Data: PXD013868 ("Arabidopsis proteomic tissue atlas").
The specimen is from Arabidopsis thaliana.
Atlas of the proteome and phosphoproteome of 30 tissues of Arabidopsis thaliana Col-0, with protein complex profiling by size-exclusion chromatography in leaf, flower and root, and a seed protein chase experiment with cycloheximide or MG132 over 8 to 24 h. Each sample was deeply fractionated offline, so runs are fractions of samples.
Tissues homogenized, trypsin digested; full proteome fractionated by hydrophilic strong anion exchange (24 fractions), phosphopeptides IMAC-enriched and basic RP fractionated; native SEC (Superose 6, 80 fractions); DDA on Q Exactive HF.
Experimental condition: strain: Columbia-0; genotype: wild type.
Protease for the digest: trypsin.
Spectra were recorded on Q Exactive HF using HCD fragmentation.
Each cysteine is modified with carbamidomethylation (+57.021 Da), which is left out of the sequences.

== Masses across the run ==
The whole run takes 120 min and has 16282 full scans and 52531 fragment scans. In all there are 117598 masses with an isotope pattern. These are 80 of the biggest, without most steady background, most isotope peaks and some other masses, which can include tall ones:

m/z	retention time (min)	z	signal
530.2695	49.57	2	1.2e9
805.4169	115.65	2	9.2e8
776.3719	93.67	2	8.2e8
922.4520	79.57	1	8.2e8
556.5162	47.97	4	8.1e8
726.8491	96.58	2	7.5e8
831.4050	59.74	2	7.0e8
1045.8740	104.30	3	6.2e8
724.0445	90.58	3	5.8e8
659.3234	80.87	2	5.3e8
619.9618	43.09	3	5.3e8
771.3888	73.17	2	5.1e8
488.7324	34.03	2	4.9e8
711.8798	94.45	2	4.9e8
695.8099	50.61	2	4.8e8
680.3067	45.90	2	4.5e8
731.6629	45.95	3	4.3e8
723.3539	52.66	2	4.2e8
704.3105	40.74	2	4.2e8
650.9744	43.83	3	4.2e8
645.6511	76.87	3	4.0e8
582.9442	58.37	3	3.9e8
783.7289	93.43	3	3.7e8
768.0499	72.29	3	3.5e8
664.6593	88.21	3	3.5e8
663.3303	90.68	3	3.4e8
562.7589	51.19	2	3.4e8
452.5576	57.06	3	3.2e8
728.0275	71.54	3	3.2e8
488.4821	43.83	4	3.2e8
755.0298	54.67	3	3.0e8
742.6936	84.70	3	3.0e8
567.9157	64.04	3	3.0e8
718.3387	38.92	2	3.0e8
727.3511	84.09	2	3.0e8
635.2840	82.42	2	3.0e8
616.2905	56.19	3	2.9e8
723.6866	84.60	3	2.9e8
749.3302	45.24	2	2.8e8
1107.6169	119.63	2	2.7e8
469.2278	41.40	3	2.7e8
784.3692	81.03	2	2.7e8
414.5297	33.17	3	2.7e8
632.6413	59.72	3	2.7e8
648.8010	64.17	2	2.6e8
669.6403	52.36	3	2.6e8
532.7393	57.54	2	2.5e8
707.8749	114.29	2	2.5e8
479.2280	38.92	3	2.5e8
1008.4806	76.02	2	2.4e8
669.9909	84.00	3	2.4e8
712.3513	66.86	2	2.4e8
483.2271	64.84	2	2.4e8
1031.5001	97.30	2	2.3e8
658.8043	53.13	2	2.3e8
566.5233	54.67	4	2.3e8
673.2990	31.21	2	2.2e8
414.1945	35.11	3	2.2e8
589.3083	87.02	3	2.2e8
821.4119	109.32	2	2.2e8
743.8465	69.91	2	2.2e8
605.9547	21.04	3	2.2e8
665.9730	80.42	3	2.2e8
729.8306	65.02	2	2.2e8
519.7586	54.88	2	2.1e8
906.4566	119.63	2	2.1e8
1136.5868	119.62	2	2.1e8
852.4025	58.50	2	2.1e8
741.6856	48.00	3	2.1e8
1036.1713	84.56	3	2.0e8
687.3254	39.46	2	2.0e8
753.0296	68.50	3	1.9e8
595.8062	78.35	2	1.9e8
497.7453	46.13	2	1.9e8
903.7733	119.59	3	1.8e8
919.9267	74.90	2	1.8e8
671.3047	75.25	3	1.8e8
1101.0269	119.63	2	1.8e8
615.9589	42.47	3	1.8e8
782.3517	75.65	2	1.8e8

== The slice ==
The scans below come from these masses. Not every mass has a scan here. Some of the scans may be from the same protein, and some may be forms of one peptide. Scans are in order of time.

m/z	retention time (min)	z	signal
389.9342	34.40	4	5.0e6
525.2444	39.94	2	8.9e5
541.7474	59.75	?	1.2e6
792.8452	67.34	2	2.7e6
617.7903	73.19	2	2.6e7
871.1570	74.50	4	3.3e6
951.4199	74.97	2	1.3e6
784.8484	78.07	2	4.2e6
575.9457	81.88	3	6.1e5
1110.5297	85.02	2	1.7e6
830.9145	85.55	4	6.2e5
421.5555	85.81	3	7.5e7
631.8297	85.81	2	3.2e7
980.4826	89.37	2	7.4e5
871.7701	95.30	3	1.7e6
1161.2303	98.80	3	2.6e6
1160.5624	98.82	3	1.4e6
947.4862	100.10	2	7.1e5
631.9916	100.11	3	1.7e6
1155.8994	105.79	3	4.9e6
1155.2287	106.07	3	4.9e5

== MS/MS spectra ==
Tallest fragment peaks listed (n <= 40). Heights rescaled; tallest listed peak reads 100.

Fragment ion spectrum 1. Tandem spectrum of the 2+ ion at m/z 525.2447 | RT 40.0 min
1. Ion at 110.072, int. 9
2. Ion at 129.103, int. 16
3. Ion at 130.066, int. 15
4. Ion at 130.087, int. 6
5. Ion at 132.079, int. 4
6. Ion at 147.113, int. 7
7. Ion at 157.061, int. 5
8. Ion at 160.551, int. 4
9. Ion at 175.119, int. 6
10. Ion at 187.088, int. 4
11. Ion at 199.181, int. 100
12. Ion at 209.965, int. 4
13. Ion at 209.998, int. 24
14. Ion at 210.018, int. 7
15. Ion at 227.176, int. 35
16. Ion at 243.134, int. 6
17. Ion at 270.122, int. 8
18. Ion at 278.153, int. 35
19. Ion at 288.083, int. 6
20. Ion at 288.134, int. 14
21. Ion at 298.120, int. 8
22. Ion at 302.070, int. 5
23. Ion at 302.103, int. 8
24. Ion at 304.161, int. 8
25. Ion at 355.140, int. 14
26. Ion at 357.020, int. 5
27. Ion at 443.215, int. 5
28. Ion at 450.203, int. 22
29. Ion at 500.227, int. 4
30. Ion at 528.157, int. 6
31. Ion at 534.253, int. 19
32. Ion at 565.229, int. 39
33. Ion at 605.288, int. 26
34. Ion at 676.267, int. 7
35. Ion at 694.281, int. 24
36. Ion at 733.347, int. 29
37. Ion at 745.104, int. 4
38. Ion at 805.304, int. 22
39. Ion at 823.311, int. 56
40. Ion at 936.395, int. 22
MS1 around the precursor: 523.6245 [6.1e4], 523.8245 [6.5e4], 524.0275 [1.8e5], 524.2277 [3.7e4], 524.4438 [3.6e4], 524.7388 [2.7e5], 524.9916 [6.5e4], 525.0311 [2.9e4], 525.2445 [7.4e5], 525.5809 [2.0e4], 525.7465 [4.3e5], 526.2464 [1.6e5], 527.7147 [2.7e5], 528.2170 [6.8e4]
Ion assignments: [(147.113, "y1+ +K"), (278.153, "y2+ +M"), (450.203, "y4+ +GD"), (565.229, "y5+ +N(deam)"), (823.311, "y7+ +EE"), (936.395, "y8+ +L"), (227.176, "b2+ +LL"), (129.103, "y1-H2O+"), (130.087, "y1-NH3+"), (676.267, "y6-H2O+"), (805.304, "y7-H2O+"), (199.181, "a2+"), (243.134, "LE internal"), (288.083, "N(deam)GD internal")]
Candidate peptides:
1. LLEEN(deam)GDMK: secure, 99%
Protein: BSD domain-containing protein (At1g03350, A0A178W020)

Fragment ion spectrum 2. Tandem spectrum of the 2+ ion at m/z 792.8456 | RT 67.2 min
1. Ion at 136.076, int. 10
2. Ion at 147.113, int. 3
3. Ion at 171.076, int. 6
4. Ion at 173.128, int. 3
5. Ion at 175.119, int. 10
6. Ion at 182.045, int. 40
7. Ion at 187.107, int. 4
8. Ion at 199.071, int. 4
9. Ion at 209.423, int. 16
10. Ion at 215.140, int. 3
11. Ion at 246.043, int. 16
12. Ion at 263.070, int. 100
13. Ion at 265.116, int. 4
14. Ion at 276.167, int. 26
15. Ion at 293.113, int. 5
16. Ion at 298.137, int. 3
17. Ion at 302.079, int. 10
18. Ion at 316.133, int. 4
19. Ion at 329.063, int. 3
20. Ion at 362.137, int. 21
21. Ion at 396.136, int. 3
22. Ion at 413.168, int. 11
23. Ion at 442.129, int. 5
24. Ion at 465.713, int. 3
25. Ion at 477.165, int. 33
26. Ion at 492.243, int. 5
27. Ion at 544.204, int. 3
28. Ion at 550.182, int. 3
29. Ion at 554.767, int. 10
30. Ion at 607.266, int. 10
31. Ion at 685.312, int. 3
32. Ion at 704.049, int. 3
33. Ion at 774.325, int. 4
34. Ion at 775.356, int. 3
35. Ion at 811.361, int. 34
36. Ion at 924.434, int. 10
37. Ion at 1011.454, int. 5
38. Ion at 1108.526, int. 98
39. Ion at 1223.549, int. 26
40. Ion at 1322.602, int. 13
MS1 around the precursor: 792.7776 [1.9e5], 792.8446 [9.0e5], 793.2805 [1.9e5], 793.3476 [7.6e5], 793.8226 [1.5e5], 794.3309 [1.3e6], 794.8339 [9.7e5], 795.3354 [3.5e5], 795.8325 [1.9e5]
Ion assignments: [(175.119, "y1+ +R"), (276.167, "y2+ +T"), (492.243, "y4+ +TD"), (607.266, "y5+ +D"), (811.361, "y7+ +GF"), (924.434, "y8+ +L"), (1011.454, "y9+ +S"), (1108.526, "y10+ +P"), (554.767, "y10++"), (1223.549, "y11+ +D"), (1322.602, "y12+ +V"), (263.070, "b2+ +DM(ox)"), (362.137, "b3+ +V"), (477.165, "b4+ +D"), (774.325, "b7+ +PSL"), (199.071, "b2-CH4SO+"), (298.137, "b3-CH4SO+"), (413.168, "b4-CH4SO+")]
Candidate peptides:
1. DM(ox)VDPSLGFDTDTR: secure, 99%
Protein: LEAF RUST 10 DISEASE-RESISTANCE LOCUS RECEPTOR-LIKE PROTEIN KINASE-like 1.2 (LRK10L-1.2, P0C5E2)

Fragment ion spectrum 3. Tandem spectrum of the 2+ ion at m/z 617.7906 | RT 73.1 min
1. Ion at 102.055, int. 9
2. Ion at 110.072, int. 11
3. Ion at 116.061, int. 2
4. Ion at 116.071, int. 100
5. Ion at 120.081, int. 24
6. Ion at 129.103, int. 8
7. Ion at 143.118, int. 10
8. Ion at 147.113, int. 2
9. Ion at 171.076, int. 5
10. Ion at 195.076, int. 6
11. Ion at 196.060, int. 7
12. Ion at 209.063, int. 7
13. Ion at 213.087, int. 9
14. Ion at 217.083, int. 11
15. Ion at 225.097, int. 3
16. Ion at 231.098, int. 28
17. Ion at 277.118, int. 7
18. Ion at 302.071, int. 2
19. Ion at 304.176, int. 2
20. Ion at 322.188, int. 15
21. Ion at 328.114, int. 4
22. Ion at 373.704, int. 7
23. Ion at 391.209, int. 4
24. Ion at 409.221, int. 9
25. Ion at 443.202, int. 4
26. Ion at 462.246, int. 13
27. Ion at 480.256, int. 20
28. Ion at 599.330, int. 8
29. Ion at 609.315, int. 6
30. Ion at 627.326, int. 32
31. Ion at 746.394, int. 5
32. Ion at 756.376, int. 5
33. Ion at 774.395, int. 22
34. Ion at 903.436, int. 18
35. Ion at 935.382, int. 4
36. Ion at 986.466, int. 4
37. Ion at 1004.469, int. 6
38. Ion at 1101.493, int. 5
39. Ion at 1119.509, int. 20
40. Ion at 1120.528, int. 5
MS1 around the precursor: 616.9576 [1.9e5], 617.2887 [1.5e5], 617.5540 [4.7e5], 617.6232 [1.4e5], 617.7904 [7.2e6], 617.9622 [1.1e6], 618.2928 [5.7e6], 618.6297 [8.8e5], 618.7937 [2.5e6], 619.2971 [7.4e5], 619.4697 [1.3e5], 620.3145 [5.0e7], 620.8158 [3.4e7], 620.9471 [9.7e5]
Ion assignments: [(116.071, "y1+ +P"), (231.098, "y2+ +D"), (322.188, "b3+ +ALH"), (409.221, "b4+ +S"), (480.256, "b5+ +A"), (627.326, "b6+ +F"), (774.395, "b7+ +F"), (903.436, "b8+ +E"), (1119.509, "b10+ +TD"), (213.087, "y2-H2O+"), (304.176, "b3-H2O+"), (391.209, "b4-H2O+"), (462.246, "b5-H2O+"), (609.315, "b6-H2O+"), (756.376, "b7-H2O+"), (986.466, "b9-H2O+"), (1101.493, "b10-H2O+"), (599.330, "a6+"), (746.394, "a7+"), (217.083, "TD internal"), (225.097, "HS internal"), (277.118, "FE internal"), (443.202, "HSAF internal"), (102.055, "imm. E"), (110.072, "imm. H"), (120.081, "imm. F")]
Candidate peptides:
1. ALHSAFFETDP: secure, 99%
Protein: Aspartokinase 2, chloroplastic (AK2, O23653)

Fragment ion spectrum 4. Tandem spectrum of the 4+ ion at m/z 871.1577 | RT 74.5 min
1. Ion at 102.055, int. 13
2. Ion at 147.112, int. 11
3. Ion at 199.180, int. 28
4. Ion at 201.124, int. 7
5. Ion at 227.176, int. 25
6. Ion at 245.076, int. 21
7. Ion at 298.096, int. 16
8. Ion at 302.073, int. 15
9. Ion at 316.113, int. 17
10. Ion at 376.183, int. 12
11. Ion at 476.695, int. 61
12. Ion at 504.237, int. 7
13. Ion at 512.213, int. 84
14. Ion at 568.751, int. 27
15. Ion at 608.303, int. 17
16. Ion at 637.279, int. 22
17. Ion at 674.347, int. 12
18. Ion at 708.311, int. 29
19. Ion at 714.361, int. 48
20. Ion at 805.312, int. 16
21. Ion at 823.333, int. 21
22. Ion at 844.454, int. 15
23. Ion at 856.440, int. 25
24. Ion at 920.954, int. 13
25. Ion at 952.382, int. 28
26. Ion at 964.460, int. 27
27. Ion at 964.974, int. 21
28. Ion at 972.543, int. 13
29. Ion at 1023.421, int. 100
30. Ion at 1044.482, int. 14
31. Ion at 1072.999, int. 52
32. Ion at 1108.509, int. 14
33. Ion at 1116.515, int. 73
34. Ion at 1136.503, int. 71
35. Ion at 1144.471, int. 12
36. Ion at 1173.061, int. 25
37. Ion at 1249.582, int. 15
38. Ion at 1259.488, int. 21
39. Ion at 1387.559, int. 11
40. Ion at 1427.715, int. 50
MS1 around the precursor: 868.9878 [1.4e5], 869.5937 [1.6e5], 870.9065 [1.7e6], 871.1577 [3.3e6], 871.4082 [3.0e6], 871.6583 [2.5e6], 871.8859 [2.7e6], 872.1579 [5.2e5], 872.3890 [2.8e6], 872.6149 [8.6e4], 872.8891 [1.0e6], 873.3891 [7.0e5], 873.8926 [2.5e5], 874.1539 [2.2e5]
Ion assignments: [(147.112, "y1+ +K"), (376.183, "y3+ +ND"), (504.237, "y4+ +Q"), (674.347, "y6+ +GL"), (844.454, "y8+ +GL"), (972.543, "y9+ +K"), (1427.715, "y13+"), (714.361, "y13++"), (856.440, "y16++ +GNI"), (920.954, "y17++ +E"), (964.460, "y18++ +S"), (1044.482, "y19++ +C"), (1072.999, "y20++ +G"), (1116.515, "y21++ +S"), (1173.061, "y22++ +L"), (298.096, "b2+ +HC"), (637.279, "b5+ +PEI"), (708.311, "b6+ +A"), (823.333, "b7+ +D"), (952.382, "b8+ +E"), (476.695, "b8++"), (1023.421, "b9+ +A"), (512.213, "b9++"), (1136.503, "b10+ +L"), (568.751, "b10++"), (1249.582, "b11+ +L"), (1108.509, "a10+"), (199.180, "LL-CO internal"), (201.124, "LS internal"), (227.176, "LL internal"), (245.076, "DE internal"), (316.113, "ADE internal"), (102.055, "imm. E")]
Candidate peptides:
1. HCPEIADEALLSGCSEGNIPDQDKGLGLQNDK with an M+1 precursor: secure, 99%
Protein: Uncharacterized protein AT4g24200 (T22A6.30, Q9STX4)

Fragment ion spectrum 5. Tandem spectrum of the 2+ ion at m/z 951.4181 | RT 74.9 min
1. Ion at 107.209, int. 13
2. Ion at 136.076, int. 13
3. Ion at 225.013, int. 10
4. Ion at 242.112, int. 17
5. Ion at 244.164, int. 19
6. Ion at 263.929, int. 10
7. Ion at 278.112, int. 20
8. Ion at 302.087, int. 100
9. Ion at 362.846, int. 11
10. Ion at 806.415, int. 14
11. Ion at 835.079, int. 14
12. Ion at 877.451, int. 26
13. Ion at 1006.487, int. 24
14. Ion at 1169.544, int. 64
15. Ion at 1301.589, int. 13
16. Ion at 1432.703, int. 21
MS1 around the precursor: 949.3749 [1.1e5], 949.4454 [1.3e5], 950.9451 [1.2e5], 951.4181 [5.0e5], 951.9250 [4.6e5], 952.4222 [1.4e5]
Ion assignments: [(806.415, "y7+"), (877.451, "y8+ +A"), (1006.487, "y9+ +E"), (1169.544, "y10+ +Y"), (136.076, "imm. Y")]
Candidate peptides:
1. ACTADDVYEAGFEQVAR: probable, 90%
Protein: AT3g61540/F2A19_140 (F2A19.140, Q9M314)

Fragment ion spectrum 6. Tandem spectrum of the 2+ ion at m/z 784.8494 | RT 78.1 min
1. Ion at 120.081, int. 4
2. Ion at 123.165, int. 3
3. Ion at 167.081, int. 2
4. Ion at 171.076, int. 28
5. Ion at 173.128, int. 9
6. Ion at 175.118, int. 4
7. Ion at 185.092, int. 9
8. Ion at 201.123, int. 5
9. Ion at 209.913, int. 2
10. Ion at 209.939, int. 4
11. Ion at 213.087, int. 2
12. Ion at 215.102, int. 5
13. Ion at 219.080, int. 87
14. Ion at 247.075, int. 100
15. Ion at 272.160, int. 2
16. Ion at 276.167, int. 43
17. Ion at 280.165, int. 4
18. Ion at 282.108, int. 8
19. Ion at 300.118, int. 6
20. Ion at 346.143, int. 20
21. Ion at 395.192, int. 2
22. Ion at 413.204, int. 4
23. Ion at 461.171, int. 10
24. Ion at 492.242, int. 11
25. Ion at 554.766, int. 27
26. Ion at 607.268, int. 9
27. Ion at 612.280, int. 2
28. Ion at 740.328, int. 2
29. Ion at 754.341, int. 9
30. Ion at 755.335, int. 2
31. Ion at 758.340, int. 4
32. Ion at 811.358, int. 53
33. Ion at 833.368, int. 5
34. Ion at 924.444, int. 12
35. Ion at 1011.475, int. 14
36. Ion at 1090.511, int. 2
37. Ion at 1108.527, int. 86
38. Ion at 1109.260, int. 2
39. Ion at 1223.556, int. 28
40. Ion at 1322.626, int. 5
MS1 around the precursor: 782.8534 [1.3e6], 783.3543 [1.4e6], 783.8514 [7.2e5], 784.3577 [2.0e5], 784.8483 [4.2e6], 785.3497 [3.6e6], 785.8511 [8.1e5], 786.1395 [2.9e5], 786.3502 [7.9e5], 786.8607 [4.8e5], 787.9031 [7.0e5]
Relative to scan 2, this peptide measures about 15.99 Da lighter. The peaks in common include that scan's y5+, y7+, y8+, y9+, y10+, y10++, y11+ and y12+. Shifted by that mass: that scan's b2+ to 247.075, b3+ to 346.143, b4+ to 461.171, b7+ to 758.340.
Ion assignments: [(175.118, "y1+ +R"), (276.167, "y2+ +T"), (492.242, "y4+ +TD"), (607.268, "y5+ +D"), (754.341, "y6+ +F"), (811.358, "y7+ +G"), (924.444, "y8+ +L"), (1011.475, "y9+ +S"), (1108.527, "y10+ +P"), (554.766, "y10++"), (1223.556, "y11+ +D"), (612.280, "y11++"), (1322.626, "y12+ +V"), (247.075, "b2+ +DM"), (346.143, "b3+ +V"), (461.171, "b4+ +D"), (758.340, "b7+ +PSL"), (1090.511, "y10-H2O+"), (740.328, "b7-H2O+"), (219.080, "a2+"), (167.081, "PS-H2O internal"), (173.128, "SL-CO internal"), (185.092, "PS internal"), (201.123, "SL internal"), (213.087, "DP internal"), (215.102, "VD internal"), (282.108, "DPS-H2O internal"), (300.118, "DPS internal"), (413.204, "DPSL internal"), (120.081, "imm. F")]
Candidate peptides:
1. DMVDPSLGFDTDTR: secure, 99%
Protein: LEAF RUST 10 DISEASE-RESISTANCE LOCUS RECEPTOR-LIKE PROTEIN KINASE-like 1.2 (LRK10L-1.2, P0C5E2)

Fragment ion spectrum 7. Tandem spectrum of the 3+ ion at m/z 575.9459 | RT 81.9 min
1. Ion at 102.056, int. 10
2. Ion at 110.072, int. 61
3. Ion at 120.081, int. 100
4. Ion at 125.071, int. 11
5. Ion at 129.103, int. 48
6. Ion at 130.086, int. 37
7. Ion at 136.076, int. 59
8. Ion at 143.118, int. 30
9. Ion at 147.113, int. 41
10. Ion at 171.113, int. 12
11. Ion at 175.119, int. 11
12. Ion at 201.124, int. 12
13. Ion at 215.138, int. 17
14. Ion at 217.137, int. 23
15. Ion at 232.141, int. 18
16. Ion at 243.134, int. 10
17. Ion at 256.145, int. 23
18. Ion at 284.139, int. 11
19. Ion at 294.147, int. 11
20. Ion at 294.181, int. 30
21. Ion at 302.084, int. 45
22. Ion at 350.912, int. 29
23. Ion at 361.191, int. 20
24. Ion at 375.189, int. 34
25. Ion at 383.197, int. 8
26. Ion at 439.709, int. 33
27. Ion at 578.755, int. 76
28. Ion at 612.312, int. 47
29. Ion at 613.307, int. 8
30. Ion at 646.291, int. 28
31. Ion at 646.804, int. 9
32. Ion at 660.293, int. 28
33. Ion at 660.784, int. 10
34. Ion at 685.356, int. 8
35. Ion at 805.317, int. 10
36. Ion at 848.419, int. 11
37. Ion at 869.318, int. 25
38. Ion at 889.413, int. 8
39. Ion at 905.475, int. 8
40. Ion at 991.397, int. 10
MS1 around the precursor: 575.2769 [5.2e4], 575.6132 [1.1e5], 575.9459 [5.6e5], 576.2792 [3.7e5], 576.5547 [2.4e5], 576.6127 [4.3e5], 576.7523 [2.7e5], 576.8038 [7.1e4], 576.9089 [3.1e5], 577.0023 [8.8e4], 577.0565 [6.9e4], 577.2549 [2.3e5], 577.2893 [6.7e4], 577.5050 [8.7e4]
Ion assignments: [(147.113, "y1+ +K"), (294.181, "y2+ +F"), (685.356, "y5+ +DYL"), (848.419, "y6+ +Y"), (612.312, "b5+"), (375.189, "b6++ +H"), (439.709, "b7++ +E"), (578.755, "b9++ +YD"), (660.293, "b10++ +Y"), (129.103, "y1-H2O+"), (130.086, "y1-NH3+"), (102.056, "imm. E"), (110.072, "imm. H"), (120.081, "imm. F"), (136.076, "imm. Y")]
Candidate peptides:
1. (ac)-ANRIDHEYDYLFK: secure, 99%
Protein: Ras-related protein RABA2b (RABA2B, Q9LNW1)

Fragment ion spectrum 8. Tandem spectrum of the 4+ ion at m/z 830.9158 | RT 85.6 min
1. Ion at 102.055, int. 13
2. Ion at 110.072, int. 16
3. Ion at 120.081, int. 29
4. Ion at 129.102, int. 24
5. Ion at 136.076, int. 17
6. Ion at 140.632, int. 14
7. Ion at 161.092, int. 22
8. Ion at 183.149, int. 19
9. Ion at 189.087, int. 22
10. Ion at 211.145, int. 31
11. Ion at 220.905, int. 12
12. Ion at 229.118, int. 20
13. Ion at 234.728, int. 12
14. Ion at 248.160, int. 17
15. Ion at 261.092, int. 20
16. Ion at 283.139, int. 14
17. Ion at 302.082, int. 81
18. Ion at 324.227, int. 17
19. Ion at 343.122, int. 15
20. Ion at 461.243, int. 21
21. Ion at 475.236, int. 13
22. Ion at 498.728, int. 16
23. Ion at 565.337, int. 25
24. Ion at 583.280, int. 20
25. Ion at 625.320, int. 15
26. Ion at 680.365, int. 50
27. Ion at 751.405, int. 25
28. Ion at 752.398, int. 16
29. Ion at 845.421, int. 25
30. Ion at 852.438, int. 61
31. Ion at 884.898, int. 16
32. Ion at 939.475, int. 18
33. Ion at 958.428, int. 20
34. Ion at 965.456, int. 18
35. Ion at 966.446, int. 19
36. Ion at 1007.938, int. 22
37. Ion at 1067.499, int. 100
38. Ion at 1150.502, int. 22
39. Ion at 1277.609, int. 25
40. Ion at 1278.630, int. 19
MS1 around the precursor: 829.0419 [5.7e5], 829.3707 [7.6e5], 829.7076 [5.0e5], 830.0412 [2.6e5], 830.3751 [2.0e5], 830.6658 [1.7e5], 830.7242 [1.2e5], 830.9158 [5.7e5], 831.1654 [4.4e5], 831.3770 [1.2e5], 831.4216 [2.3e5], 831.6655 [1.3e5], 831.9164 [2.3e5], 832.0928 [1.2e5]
Ion assignments: [(248.160, "y2+ +TK"), (565.337, "y5+ +FGL"), (680.365, "y6+ +D"), (751.405, "y7+ +A"), (852.438, "y8+ +T"), (939.475, "y9+ +S"), (965.456, "y18++"), (229.118, "b2+ +VE"), (498.728, "b9++"), (1067.499, "b10+ +A"), (129.102, "y1-H2O+"), (461.243, "y9-H2O++"), (161.092, "TS-CO internal"), (183.149, "PL-CO internal"), (189.087, "TS internal"), (211.145, "PL internal"), (324.227, "PLL internal"), (102.055, "imm. E"), (110.072, "imm. H"), (120.081, "imm. F")]
Candidate peptides:
1. VETTIHEEGAPLLFEGKDTPDTSTADFGLTK with an M+1 precursor: probable, 90%
Protein: Membrane protein of ER body-like protein (MEBL, Q8LPT3)

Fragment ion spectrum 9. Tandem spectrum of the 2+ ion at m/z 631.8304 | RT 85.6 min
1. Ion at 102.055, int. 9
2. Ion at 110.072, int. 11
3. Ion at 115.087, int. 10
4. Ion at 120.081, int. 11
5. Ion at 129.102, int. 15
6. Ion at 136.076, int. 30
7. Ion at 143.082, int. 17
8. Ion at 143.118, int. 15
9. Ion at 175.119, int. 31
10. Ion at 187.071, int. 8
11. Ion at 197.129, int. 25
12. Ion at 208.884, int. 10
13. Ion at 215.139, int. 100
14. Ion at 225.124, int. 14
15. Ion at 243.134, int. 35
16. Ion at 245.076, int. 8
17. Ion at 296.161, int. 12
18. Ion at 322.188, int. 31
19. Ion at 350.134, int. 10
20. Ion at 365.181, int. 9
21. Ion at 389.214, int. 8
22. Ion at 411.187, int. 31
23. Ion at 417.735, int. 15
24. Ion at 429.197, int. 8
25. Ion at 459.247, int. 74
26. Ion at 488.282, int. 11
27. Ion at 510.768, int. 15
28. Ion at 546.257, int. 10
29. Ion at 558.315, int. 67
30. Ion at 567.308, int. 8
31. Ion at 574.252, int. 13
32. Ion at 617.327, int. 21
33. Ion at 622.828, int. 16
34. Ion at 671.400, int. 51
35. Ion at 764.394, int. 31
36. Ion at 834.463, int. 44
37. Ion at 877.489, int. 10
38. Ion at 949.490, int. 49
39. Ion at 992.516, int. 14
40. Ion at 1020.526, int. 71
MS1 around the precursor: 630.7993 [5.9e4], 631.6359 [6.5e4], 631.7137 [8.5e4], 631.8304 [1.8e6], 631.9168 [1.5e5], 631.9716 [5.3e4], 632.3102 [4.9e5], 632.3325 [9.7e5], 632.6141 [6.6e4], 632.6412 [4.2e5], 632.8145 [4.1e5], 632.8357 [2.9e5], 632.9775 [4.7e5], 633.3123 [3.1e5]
Ion assignments: [(175.119, "y1+ +R"), (322.188, "y2+ +F"), (459.247, "y3+ +H"), (558.315, "y4+ +V"), (671.400, "y5+ +L"), (834.463, "y6+ +Y"), (417.735, "y6++"), (949.490, "y7+ +D"), (1020.526, "y8+ +A"), (510.768, "y8++"), (567.308, "y9++ +L"), (243.134, "b2+ +EL"), (429.197, "b4+ +AD"), (225.124, "b2-H2O+"), (296.161, "b3-H2O+"), (411.187, "b4-H2O+"), (574.252, "b5-H2O+"), (102.055, "a1+"), (215.139, "a2+"), (622.828, "precursor-H2O++"), (187.071, "AD internal"), (350.134, "ADY internal"), (110.072, "imm. H"), (120.081, "imm. F"), (136.076, "imm. Y")]
Candidate peptides:
1. ELADYLVHFR: secure, 99%
Protein: AT3g61540/F2A19_140 (F2A19.140, Q9M314)

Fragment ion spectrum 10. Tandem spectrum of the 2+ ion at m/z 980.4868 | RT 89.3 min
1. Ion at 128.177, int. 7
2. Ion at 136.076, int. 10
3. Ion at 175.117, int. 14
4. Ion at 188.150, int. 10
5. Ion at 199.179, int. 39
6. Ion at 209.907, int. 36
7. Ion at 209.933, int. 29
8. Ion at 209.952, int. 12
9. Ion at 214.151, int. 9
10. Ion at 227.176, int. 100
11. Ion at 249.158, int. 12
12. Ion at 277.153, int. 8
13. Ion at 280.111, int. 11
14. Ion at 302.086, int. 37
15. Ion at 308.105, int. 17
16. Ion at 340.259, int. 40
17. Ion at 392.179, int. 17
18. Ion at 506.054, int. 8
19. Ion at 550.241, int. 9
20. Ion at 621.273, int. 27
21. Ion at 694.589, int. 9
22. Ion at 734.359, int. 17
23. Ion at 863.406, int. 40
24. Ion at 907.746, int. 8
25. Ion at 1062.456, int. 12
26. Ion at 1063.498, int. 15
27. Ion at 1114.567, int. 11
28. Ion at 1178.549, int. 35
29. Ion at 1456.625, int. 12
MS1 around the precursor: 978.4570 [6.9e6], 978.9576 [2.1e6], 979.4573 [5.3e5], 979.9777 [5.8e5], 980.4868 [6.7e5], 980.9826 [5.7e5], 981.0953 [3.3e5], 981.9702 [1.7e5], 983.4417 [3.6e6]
Ion assignments: [(175.117, "y1+ +R"), (550.241, "y4+ +NM(ox)N"), (621.273, "y5+ +A"), (734.359, "y6+ +L"), (863.406, "y7+ +E"), (1178.549, "y10+ +DTV"), (1456.625, "y12+ +DY"), (227.176, "b2+ +LL"), (340.259, "b3+ +L"), (199.179, "a2+"), (249.158, "LY-CO internal"), (277.153, "LY internal"), (392.179, "LYD internal"), (136.076, "imm. Y")]
Candidate peptides:
1. LLLYDYDTVELANM(ox)NR with an M+1 precursor: secure, 99%
Protein: Ubiquitin-like modifier-activating enzyme 5 (At1g05350, O23034)

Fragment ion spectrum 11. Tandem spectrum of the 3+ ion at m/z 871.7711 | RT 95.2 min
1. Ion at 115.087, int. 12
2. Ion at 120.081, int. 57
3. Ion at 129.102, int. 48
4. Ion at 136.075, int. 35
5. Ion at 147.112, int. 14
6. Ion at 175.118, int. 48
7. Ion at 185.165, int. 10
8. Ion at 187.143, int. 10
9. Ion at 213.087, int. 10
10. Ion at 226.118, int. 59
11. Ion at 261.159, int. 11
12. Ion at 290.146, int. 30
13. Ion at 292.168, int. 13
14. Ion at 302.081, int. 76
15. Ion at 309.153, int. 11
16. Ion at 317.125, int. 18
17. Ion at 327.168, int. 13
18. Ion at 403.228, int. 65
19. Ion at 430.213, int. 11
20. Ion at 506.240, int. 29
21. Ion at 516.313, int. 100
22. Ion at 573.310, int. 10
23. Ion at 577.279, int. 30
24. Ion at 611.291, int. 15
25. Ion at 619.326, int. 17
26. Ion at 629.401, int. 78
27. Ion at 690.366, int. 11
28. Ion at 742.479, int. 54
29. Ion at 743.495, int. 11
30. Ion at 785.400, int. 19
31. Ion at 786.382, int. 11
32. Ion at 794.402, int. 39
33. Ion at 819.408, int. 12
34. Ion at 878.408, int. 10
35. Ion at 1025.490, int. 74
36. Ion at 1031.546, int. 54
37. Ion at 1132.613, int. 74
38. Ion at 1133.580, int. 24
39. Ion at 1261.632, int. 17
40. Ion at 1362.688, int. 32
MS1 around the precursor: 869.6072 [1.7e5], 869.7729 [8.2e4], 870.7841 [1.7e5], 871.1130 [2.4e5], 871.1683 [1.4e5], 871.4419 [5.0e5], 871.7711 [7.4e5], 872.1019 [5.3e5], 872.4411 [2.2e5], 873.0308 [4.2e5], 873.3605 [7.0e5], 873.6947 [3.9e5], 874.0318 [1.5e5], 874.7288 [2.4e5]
Ion assignments: [(175.118, "y1+ +R"), (290.146, "y2+ +D"), (403.228, "y3+ +L"), (516.313, "y4+ +I"), (629.401, "y5+ +L"), (742.479, "y6+ +L"), (1031.546, "y8+ +CE"), (1132.613, "y9+ +T"), (1261.632, "y10+ +E"), (1362.688, "y11+ +T"), (794.402, "y13++ +PQ"), (292.168, "b2+ +YK"), (878.408, "b7+"), (1025.490, "b8+ +F"), (785.400, "y13-H2O++"), (226.118, "PQ internal"), (309.153, "PQT-H2O internal"), (327.168, "PQT internal"), (120.081, "imm. F"), (136.075, "imm. Y")]
Candidate peptides:
1. YKQTIEDFPQTETCELLILDR with an M+1 precursor: secure, 99%
Protein: Protein transport Sec1b (SEC1B, Q9SZ77)

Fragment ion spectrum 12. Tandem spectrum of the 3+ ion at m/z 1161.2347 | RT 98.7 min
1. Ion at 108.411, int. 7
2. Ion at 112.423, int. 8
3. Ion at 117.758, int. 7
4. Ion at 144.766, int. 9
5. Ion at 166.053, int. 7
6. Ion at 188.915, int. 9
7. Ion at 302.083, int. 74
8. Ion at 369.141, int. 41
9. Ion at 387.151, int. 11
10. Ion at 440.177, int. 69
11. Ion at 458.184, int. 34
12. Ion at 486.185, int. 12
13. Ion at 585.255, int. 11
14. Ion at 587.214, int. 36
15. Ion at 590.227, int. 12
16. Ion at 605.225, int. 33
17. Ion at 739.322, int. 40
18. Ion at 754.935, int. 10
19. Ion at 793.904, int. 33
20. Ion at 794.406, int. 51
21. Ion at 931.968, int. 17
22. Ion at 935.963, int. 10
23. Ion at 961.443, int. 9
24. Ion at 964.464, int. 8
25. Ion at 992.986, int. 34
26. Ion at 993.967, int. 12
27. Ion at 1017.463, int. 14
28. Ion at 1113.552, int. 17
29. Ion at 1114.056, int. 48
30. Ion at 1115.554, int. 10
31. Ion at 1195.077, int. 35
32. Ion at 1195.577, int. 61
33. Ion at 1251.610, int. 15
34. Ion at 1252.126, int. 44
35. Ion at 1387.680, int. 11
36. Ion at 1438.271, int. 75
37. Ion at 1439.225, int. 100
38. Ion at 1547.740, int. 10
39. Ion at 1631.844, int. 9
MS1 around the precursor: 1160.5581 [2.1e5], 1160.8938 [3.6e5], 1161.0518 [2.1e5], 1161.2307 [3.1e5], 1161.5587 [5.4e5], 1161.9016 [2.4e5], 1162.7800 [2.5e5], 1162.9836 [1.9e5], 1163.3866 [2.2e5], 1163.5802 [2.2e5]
Ion assignments: [(935.963, "y17++"), (964.464, "y18++ +G"), (992.986, "y19++ +G"), (1113.552, "y21++ +LQ"), (1195.077, "y22++ +Y"), (1251.610, "y23++ +L"), (387.151, "b3+ +EEQ"), (458.184, "b4+ +A"), (605.225, "b5+ +M(ox)"), (369.141, "b3-H2O+"), (440.177, "b4-H2O+"), (587.214, "b5-H2O+"), (1114.056, "y21++ 13C"), (1195.577, "y22++ 13C")]
Candidate peptides:
1. EEQAM(ox)PYLLYLQGGPGFEGPRPSEASGWIQR with an M+2 precursor: probable, 85%
Protein: AT3g61540/F2A19_140 (F2A19.140, Q9M314)

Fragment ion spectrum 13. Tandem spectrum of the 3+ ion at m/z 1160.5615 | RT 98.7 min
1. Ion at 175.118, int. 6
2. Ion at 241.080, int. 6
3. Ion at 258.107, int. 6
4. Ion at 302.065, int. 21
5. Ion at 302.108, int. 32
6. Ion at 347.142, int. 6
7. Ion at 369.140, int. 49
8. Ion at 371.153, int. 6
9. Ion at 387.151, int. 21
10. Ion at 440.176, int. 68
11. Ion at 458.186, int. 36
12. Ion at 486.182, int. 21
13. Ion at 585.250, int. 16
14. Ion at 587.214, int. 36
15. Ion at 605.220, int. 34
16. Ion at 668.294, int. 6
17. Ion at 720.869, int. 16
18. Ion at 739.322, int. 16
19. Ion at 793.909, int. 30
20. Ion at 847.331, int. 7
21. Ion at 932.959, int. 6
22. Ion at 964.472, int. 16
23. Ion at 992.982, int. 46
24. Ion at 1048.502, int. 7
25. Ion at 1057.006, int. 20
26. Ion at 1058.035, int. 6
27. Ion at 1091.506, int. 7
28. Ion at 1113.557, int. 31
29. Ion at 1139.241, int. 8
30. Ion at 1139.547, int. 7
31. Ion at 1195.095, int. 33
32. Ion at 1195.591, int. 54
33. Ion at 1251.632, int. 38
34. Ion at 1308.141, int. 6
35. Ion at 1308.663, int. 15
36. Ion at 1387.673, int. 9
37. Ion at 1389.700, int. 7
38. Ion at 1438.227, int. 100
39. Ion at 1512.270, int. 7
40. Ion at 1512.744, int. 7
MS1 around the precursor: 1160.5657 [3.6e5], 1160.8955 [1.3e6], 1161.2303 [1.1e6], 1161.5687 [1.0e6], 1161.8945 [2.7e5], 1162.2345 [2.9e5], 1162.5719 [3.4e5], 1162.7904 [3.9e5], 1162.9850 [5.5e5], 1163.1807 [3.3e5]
Ion assignments: [(175.118, "y1+ +R"), (720.869, "y13++"), (964.472, "y18++"), (992.982, "y19++ +G"), (1057.006, "y20++ +Q"), (1113.557, "y21++ +L"), (1195.095, "y22++ +Y"), (1251.632, "y23++ +L"), (1389.700, "y25++ +YL"), (1438.227, "y26++ +P"), (387.151, "b3+ +EEQ"), (458.186, "b4+ +A"), (605.220, "b5+ +M(ox)"), (1091.506, "b9+"), (1048.502, "y20-NH3++"), (241.080, "b2-H2O+"), (369.140, "b3-H2O+"), (440.176, "b4-H2O+"), (587.214, "b5-H2O+"), (847.331, "b7-H2O+"), (258.107, "EQ internal"), (1195.591, "y22++ 13C")]
Candidate peptides:
1. EEQAM(ox)PYLLYLQGGPGFEGPRPSEASGWIQR: probable, 90%
Protein: AT3g61540/F2A19_140 (F2A19.140, Q9M314)

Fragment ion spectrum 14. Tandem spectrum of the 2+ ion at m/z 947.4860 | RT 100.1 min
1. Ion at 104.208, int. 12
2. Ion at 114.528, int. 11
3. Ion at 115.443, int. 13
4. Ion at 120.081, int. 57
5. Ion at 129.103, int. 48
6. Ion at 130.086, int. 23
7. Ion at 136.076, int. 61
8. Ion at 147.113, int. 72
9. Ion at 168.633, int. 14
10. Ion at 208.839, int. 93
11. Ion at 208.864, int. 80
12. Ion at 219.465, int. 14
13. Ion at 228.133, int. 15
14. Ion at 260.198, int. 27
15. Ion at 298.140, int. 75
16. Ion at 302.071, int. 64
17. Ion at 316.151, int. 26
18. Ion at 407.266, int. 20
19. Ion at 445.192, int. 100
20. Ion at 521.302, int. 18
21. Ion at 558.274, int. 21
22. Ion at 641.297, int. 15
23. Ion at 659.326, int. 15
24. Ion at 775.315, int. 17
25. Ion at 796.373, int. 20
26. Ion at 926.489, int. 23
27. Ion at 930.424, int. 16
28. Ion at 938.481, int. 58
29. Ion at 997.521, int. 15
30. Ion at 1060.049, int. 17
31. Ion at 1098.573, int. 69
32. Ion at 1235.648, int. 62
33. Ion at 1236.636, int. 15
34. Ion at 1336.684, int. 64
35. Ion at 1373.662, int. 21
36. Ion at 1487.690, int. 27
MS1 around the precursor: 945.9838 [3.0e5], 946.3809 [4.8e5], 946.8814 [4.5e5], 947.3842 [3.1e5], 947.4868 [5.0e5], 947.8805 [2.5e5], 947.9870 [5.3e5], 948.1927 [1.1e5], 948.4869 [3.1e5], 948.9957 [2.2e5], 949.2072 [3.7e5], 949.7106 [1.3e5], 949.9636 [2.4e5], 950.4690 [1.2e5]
Ion assignments: [(147.113, "y1+ +K"), (260.198, "y2+ +L"), (407.266, "y3+ +F"), (521.302, "y4+ +N"), (926.489, "y7+ +EYL"), (997.521, "y8+ +A"), (1098.573, "y9+ +T"), (1235.648, "y10+ +H"), (1336.684, "y11+ +T"), (316.151, "b3+ +DSL"), (445.192, "b4+ +E"), (558.274, "b5+ +I"), (659.326, "b6+ +T"), (796.373, "b7+ +H"), (1373.662, "b12+"), (1487.690, "b13+ +N"), (129.103, "y1-H2O+"), (130.086, "y1-NH3+"), (298.140, "b3-H2O+"), (938.481, "precursor-H2O++"), (228.133, "LN internal"), (120.081, "imm. F"), (136.076, "imm. Y")]
Candidate peptides:
1. DSLEITHTAEYLNFLK: secure, 99%
Protein: Uncharacterized protein (AXX17_At4g41230, A0A178UUC0)

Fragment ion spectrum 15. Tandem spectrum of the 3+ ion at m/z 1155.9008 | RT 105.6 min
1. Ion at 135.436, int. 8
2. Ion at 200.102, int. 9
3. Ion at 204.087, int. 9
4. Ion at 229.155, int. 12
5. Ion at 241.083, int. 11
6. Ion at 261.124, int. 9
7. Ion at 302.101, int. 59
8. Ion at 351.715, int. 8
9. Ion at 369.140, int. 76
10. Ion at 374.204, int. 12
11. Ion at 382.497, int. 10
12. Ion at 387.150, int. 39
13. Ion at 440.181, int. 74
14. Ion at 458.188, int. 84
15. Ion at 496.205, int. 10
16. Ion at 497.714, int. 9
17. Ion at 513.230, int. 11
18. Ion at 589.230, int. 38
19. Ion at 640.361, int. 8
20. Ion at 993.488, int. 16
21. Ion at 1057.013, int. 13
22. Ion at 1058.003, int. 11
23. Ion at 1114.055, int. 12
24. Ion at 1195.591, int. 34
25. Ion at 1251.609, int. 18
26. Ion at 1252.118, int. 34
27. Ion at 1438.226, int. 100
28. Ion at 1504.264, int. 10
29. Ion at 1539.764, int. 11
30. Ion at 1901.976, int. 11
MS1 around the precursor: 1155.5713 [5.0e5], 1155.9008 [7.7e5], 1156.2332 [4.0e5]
Ion assignments: [(1057.013, "y20++"), (1438.226, "y26++"), (387.150, "b3+ +EEQ"), (458.188, "b4+ +A"), (589.230, "b5+ +M"), (241.083, "b2-H2O+"), (369.140, "b3-H2O+"), (440.181, "b4-H2O+"), (200.102, "QA internal"), (261.124, "PY internal"), (374.204, "PYL internal")]
Candidate peptides:
1. EEQAMPYLLYLQGGPGFEGPRPSEASGWIQR with an M+2 precursor: uncertain, 55%
Protein: AT3g61540/F2A19_140 (F2A19.140, Q9M314), if the peptide is right

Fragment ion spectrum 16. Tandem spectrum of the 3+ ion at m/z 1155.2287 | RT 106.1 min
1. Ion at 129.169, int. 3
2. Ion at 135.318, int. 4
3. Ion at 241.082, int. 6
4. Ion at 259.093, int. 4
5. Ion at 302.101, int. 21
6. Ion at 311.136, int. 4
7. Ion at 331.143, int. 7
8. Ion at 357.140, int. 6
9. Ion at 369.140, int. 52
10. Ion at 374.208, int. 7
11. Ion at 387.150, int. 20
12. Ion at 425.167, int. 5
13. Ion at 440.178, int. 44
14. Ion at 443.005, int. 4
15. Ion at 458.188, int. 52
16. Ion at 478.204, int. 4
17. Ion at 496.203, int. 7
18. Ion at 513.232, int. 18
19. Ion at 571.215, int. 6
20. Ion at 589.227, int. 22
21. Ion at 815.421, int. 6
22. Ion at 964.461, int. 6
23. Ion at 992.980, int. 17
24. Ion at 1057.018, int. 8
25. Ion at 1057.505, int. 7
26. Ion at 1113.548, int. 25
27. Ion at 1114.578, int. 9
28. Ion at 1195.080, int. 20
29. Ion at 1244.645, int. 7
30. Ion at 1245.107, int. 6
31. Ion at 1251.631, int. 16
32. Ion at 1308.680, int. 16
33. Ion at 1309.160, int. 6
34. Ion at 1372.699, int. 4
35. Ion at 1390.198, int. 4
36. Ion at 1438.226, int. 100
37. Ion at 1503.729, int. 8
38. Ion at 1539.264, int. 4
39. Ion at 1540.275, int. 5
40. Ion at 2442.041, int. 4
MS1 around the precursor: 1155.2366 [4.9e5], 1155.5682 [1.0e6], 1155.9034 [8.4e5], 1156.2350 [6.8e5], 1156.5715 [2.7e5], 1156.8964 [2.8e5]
Compared with scan 13, the neutral mass is about 16.00 Da lighter. Recurring here: that scan's b4+, y18++, y19++, y20++, y21++, y22++, y23++ and y26++. Moved by the same mass: that scan's b5+ to 589.227.
Ion assignments: [(964.461, "y18++"), (992.980, "y19++ +G"), (1057.018, "y20++ +Q"), (1113.548, "y21++ +L"), (1195.080, "y22++ +Y"), (1251.631, "y23++ +L"), (1438.226, "y26++ +PYL"), (1503.729, "y27++ +M"), (1539.264, "y28++ +A"), (259.093, "b2+ +EE"), (387.150, "b3+ +Q"), (458.188, "b4+ +A"), (589.227, "b5+ +M"), (241.082, "b2-H2O+"), (369.140, "b3-H2O+"), (440.178, "b4-H2O+"), (571.215, "b5-H2O+"), (1057.505, "b9-H2O+"), (331.143, "QAM internal"), (374.208, "PYL internal")]
Candidate peptides:
1. EEQAMPYLLYLQGGPGFEGPRPSEASGWIQR: probable, 90%
Protein: AT3g61540/F2A19_140 (F2A19.140, Q9M314)

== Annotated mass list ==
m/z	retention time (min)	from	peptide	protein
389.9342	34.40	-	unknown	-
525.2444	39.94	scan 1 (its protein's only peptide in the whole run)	LLEEN(deam)GDMK	BSD domain-containing protein (A0A178W020) (rests on one peptide)
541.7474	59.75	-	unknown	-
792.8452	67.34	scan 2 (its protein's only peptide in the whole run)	DM(ox)VDPSLGFDTDTR	LRK10L-1.2 (rests on one peptide)
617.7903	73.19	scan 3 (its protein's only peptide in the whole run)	ALHSAFFETDP	AK2 (rests on one peptide)
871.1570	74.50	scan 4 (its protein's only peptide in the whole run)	HCPEIADEALLSGCSEGNIPDQDKGLGLQNDK with an M+1 precursor	T22A6.30 (rests on one peptide)
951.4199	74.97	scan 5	ACTADDVYEAGFEQVAR	F2A19.140
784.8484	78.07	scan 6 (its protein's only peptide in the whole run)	DMVDPSLGFDTDTR	LRK10L-1.2 (rests on one peptide)
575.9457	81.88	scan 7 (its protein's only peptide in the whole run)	(ac)-ANRIDHEYDYLFK	RABA2B (rests on one peptide)
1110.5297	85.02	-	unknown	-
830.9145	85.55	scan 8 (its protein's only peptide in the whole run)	VETTIHEEGAPLLFEGKDTPDTSTADFGLTK with an M+1 precursor	MEBL (rests on one peptide)
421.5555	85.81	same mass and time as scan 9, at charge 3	ELADYLVHFR	F2A19.140
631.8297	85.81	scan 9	ELADYLVHFR	F2A19.140
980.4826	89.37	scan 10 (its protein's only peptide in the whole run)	LLLYDYDTVELANM(ox)NR with an M+1 precursor	At1g05350 (rests on one peptide)
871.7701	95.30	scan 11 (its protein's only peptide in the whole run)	YKQTIEDFPQTETCELLILDR with an M+1 precursor	SEC1B (rests on one peptide)
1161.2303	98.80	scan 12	EEQAM(ox)PYLLYLQGGPGFEGPRPSEASGWIQR with an M+2 precursor	F2A19.140
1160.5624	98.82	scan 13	EEQAM(ox)PYLLYLQGGPGFEGPRPSEASGWIQR	F2A19.140
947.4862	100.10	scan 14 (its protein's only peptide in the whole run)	DSLEITHTAEYLNFLK	Uncharacterized protein (A0A178UUC0) (rests on one peptide)
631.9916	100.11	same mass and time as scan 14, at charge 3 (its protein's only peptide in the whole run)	DSLEITHTAEYLNFLK	Uncharacterized protein (A0A178UUC0) (rests on one peptide)
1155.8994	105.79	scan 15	EEQAMPYLLYLQGGPGFEGPRPSEASGWIQR with an M+2 precursor (uncertain)	F2A19.140, if the peptide is right
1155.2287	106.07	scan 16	EEQAMPYLLYLQGGPGFEGPRPSEASGWIQR	F2A19.140

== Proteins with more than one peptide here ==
- Scans 5, 9, 12, 13 and 16: 3 peptides of AT3g61540/F2A19_140 (F2A19.140, Q9M314). These scans cover residues 113-143, 177-186 and 246-262 of its 515 residues. Scan 15 may belong here too.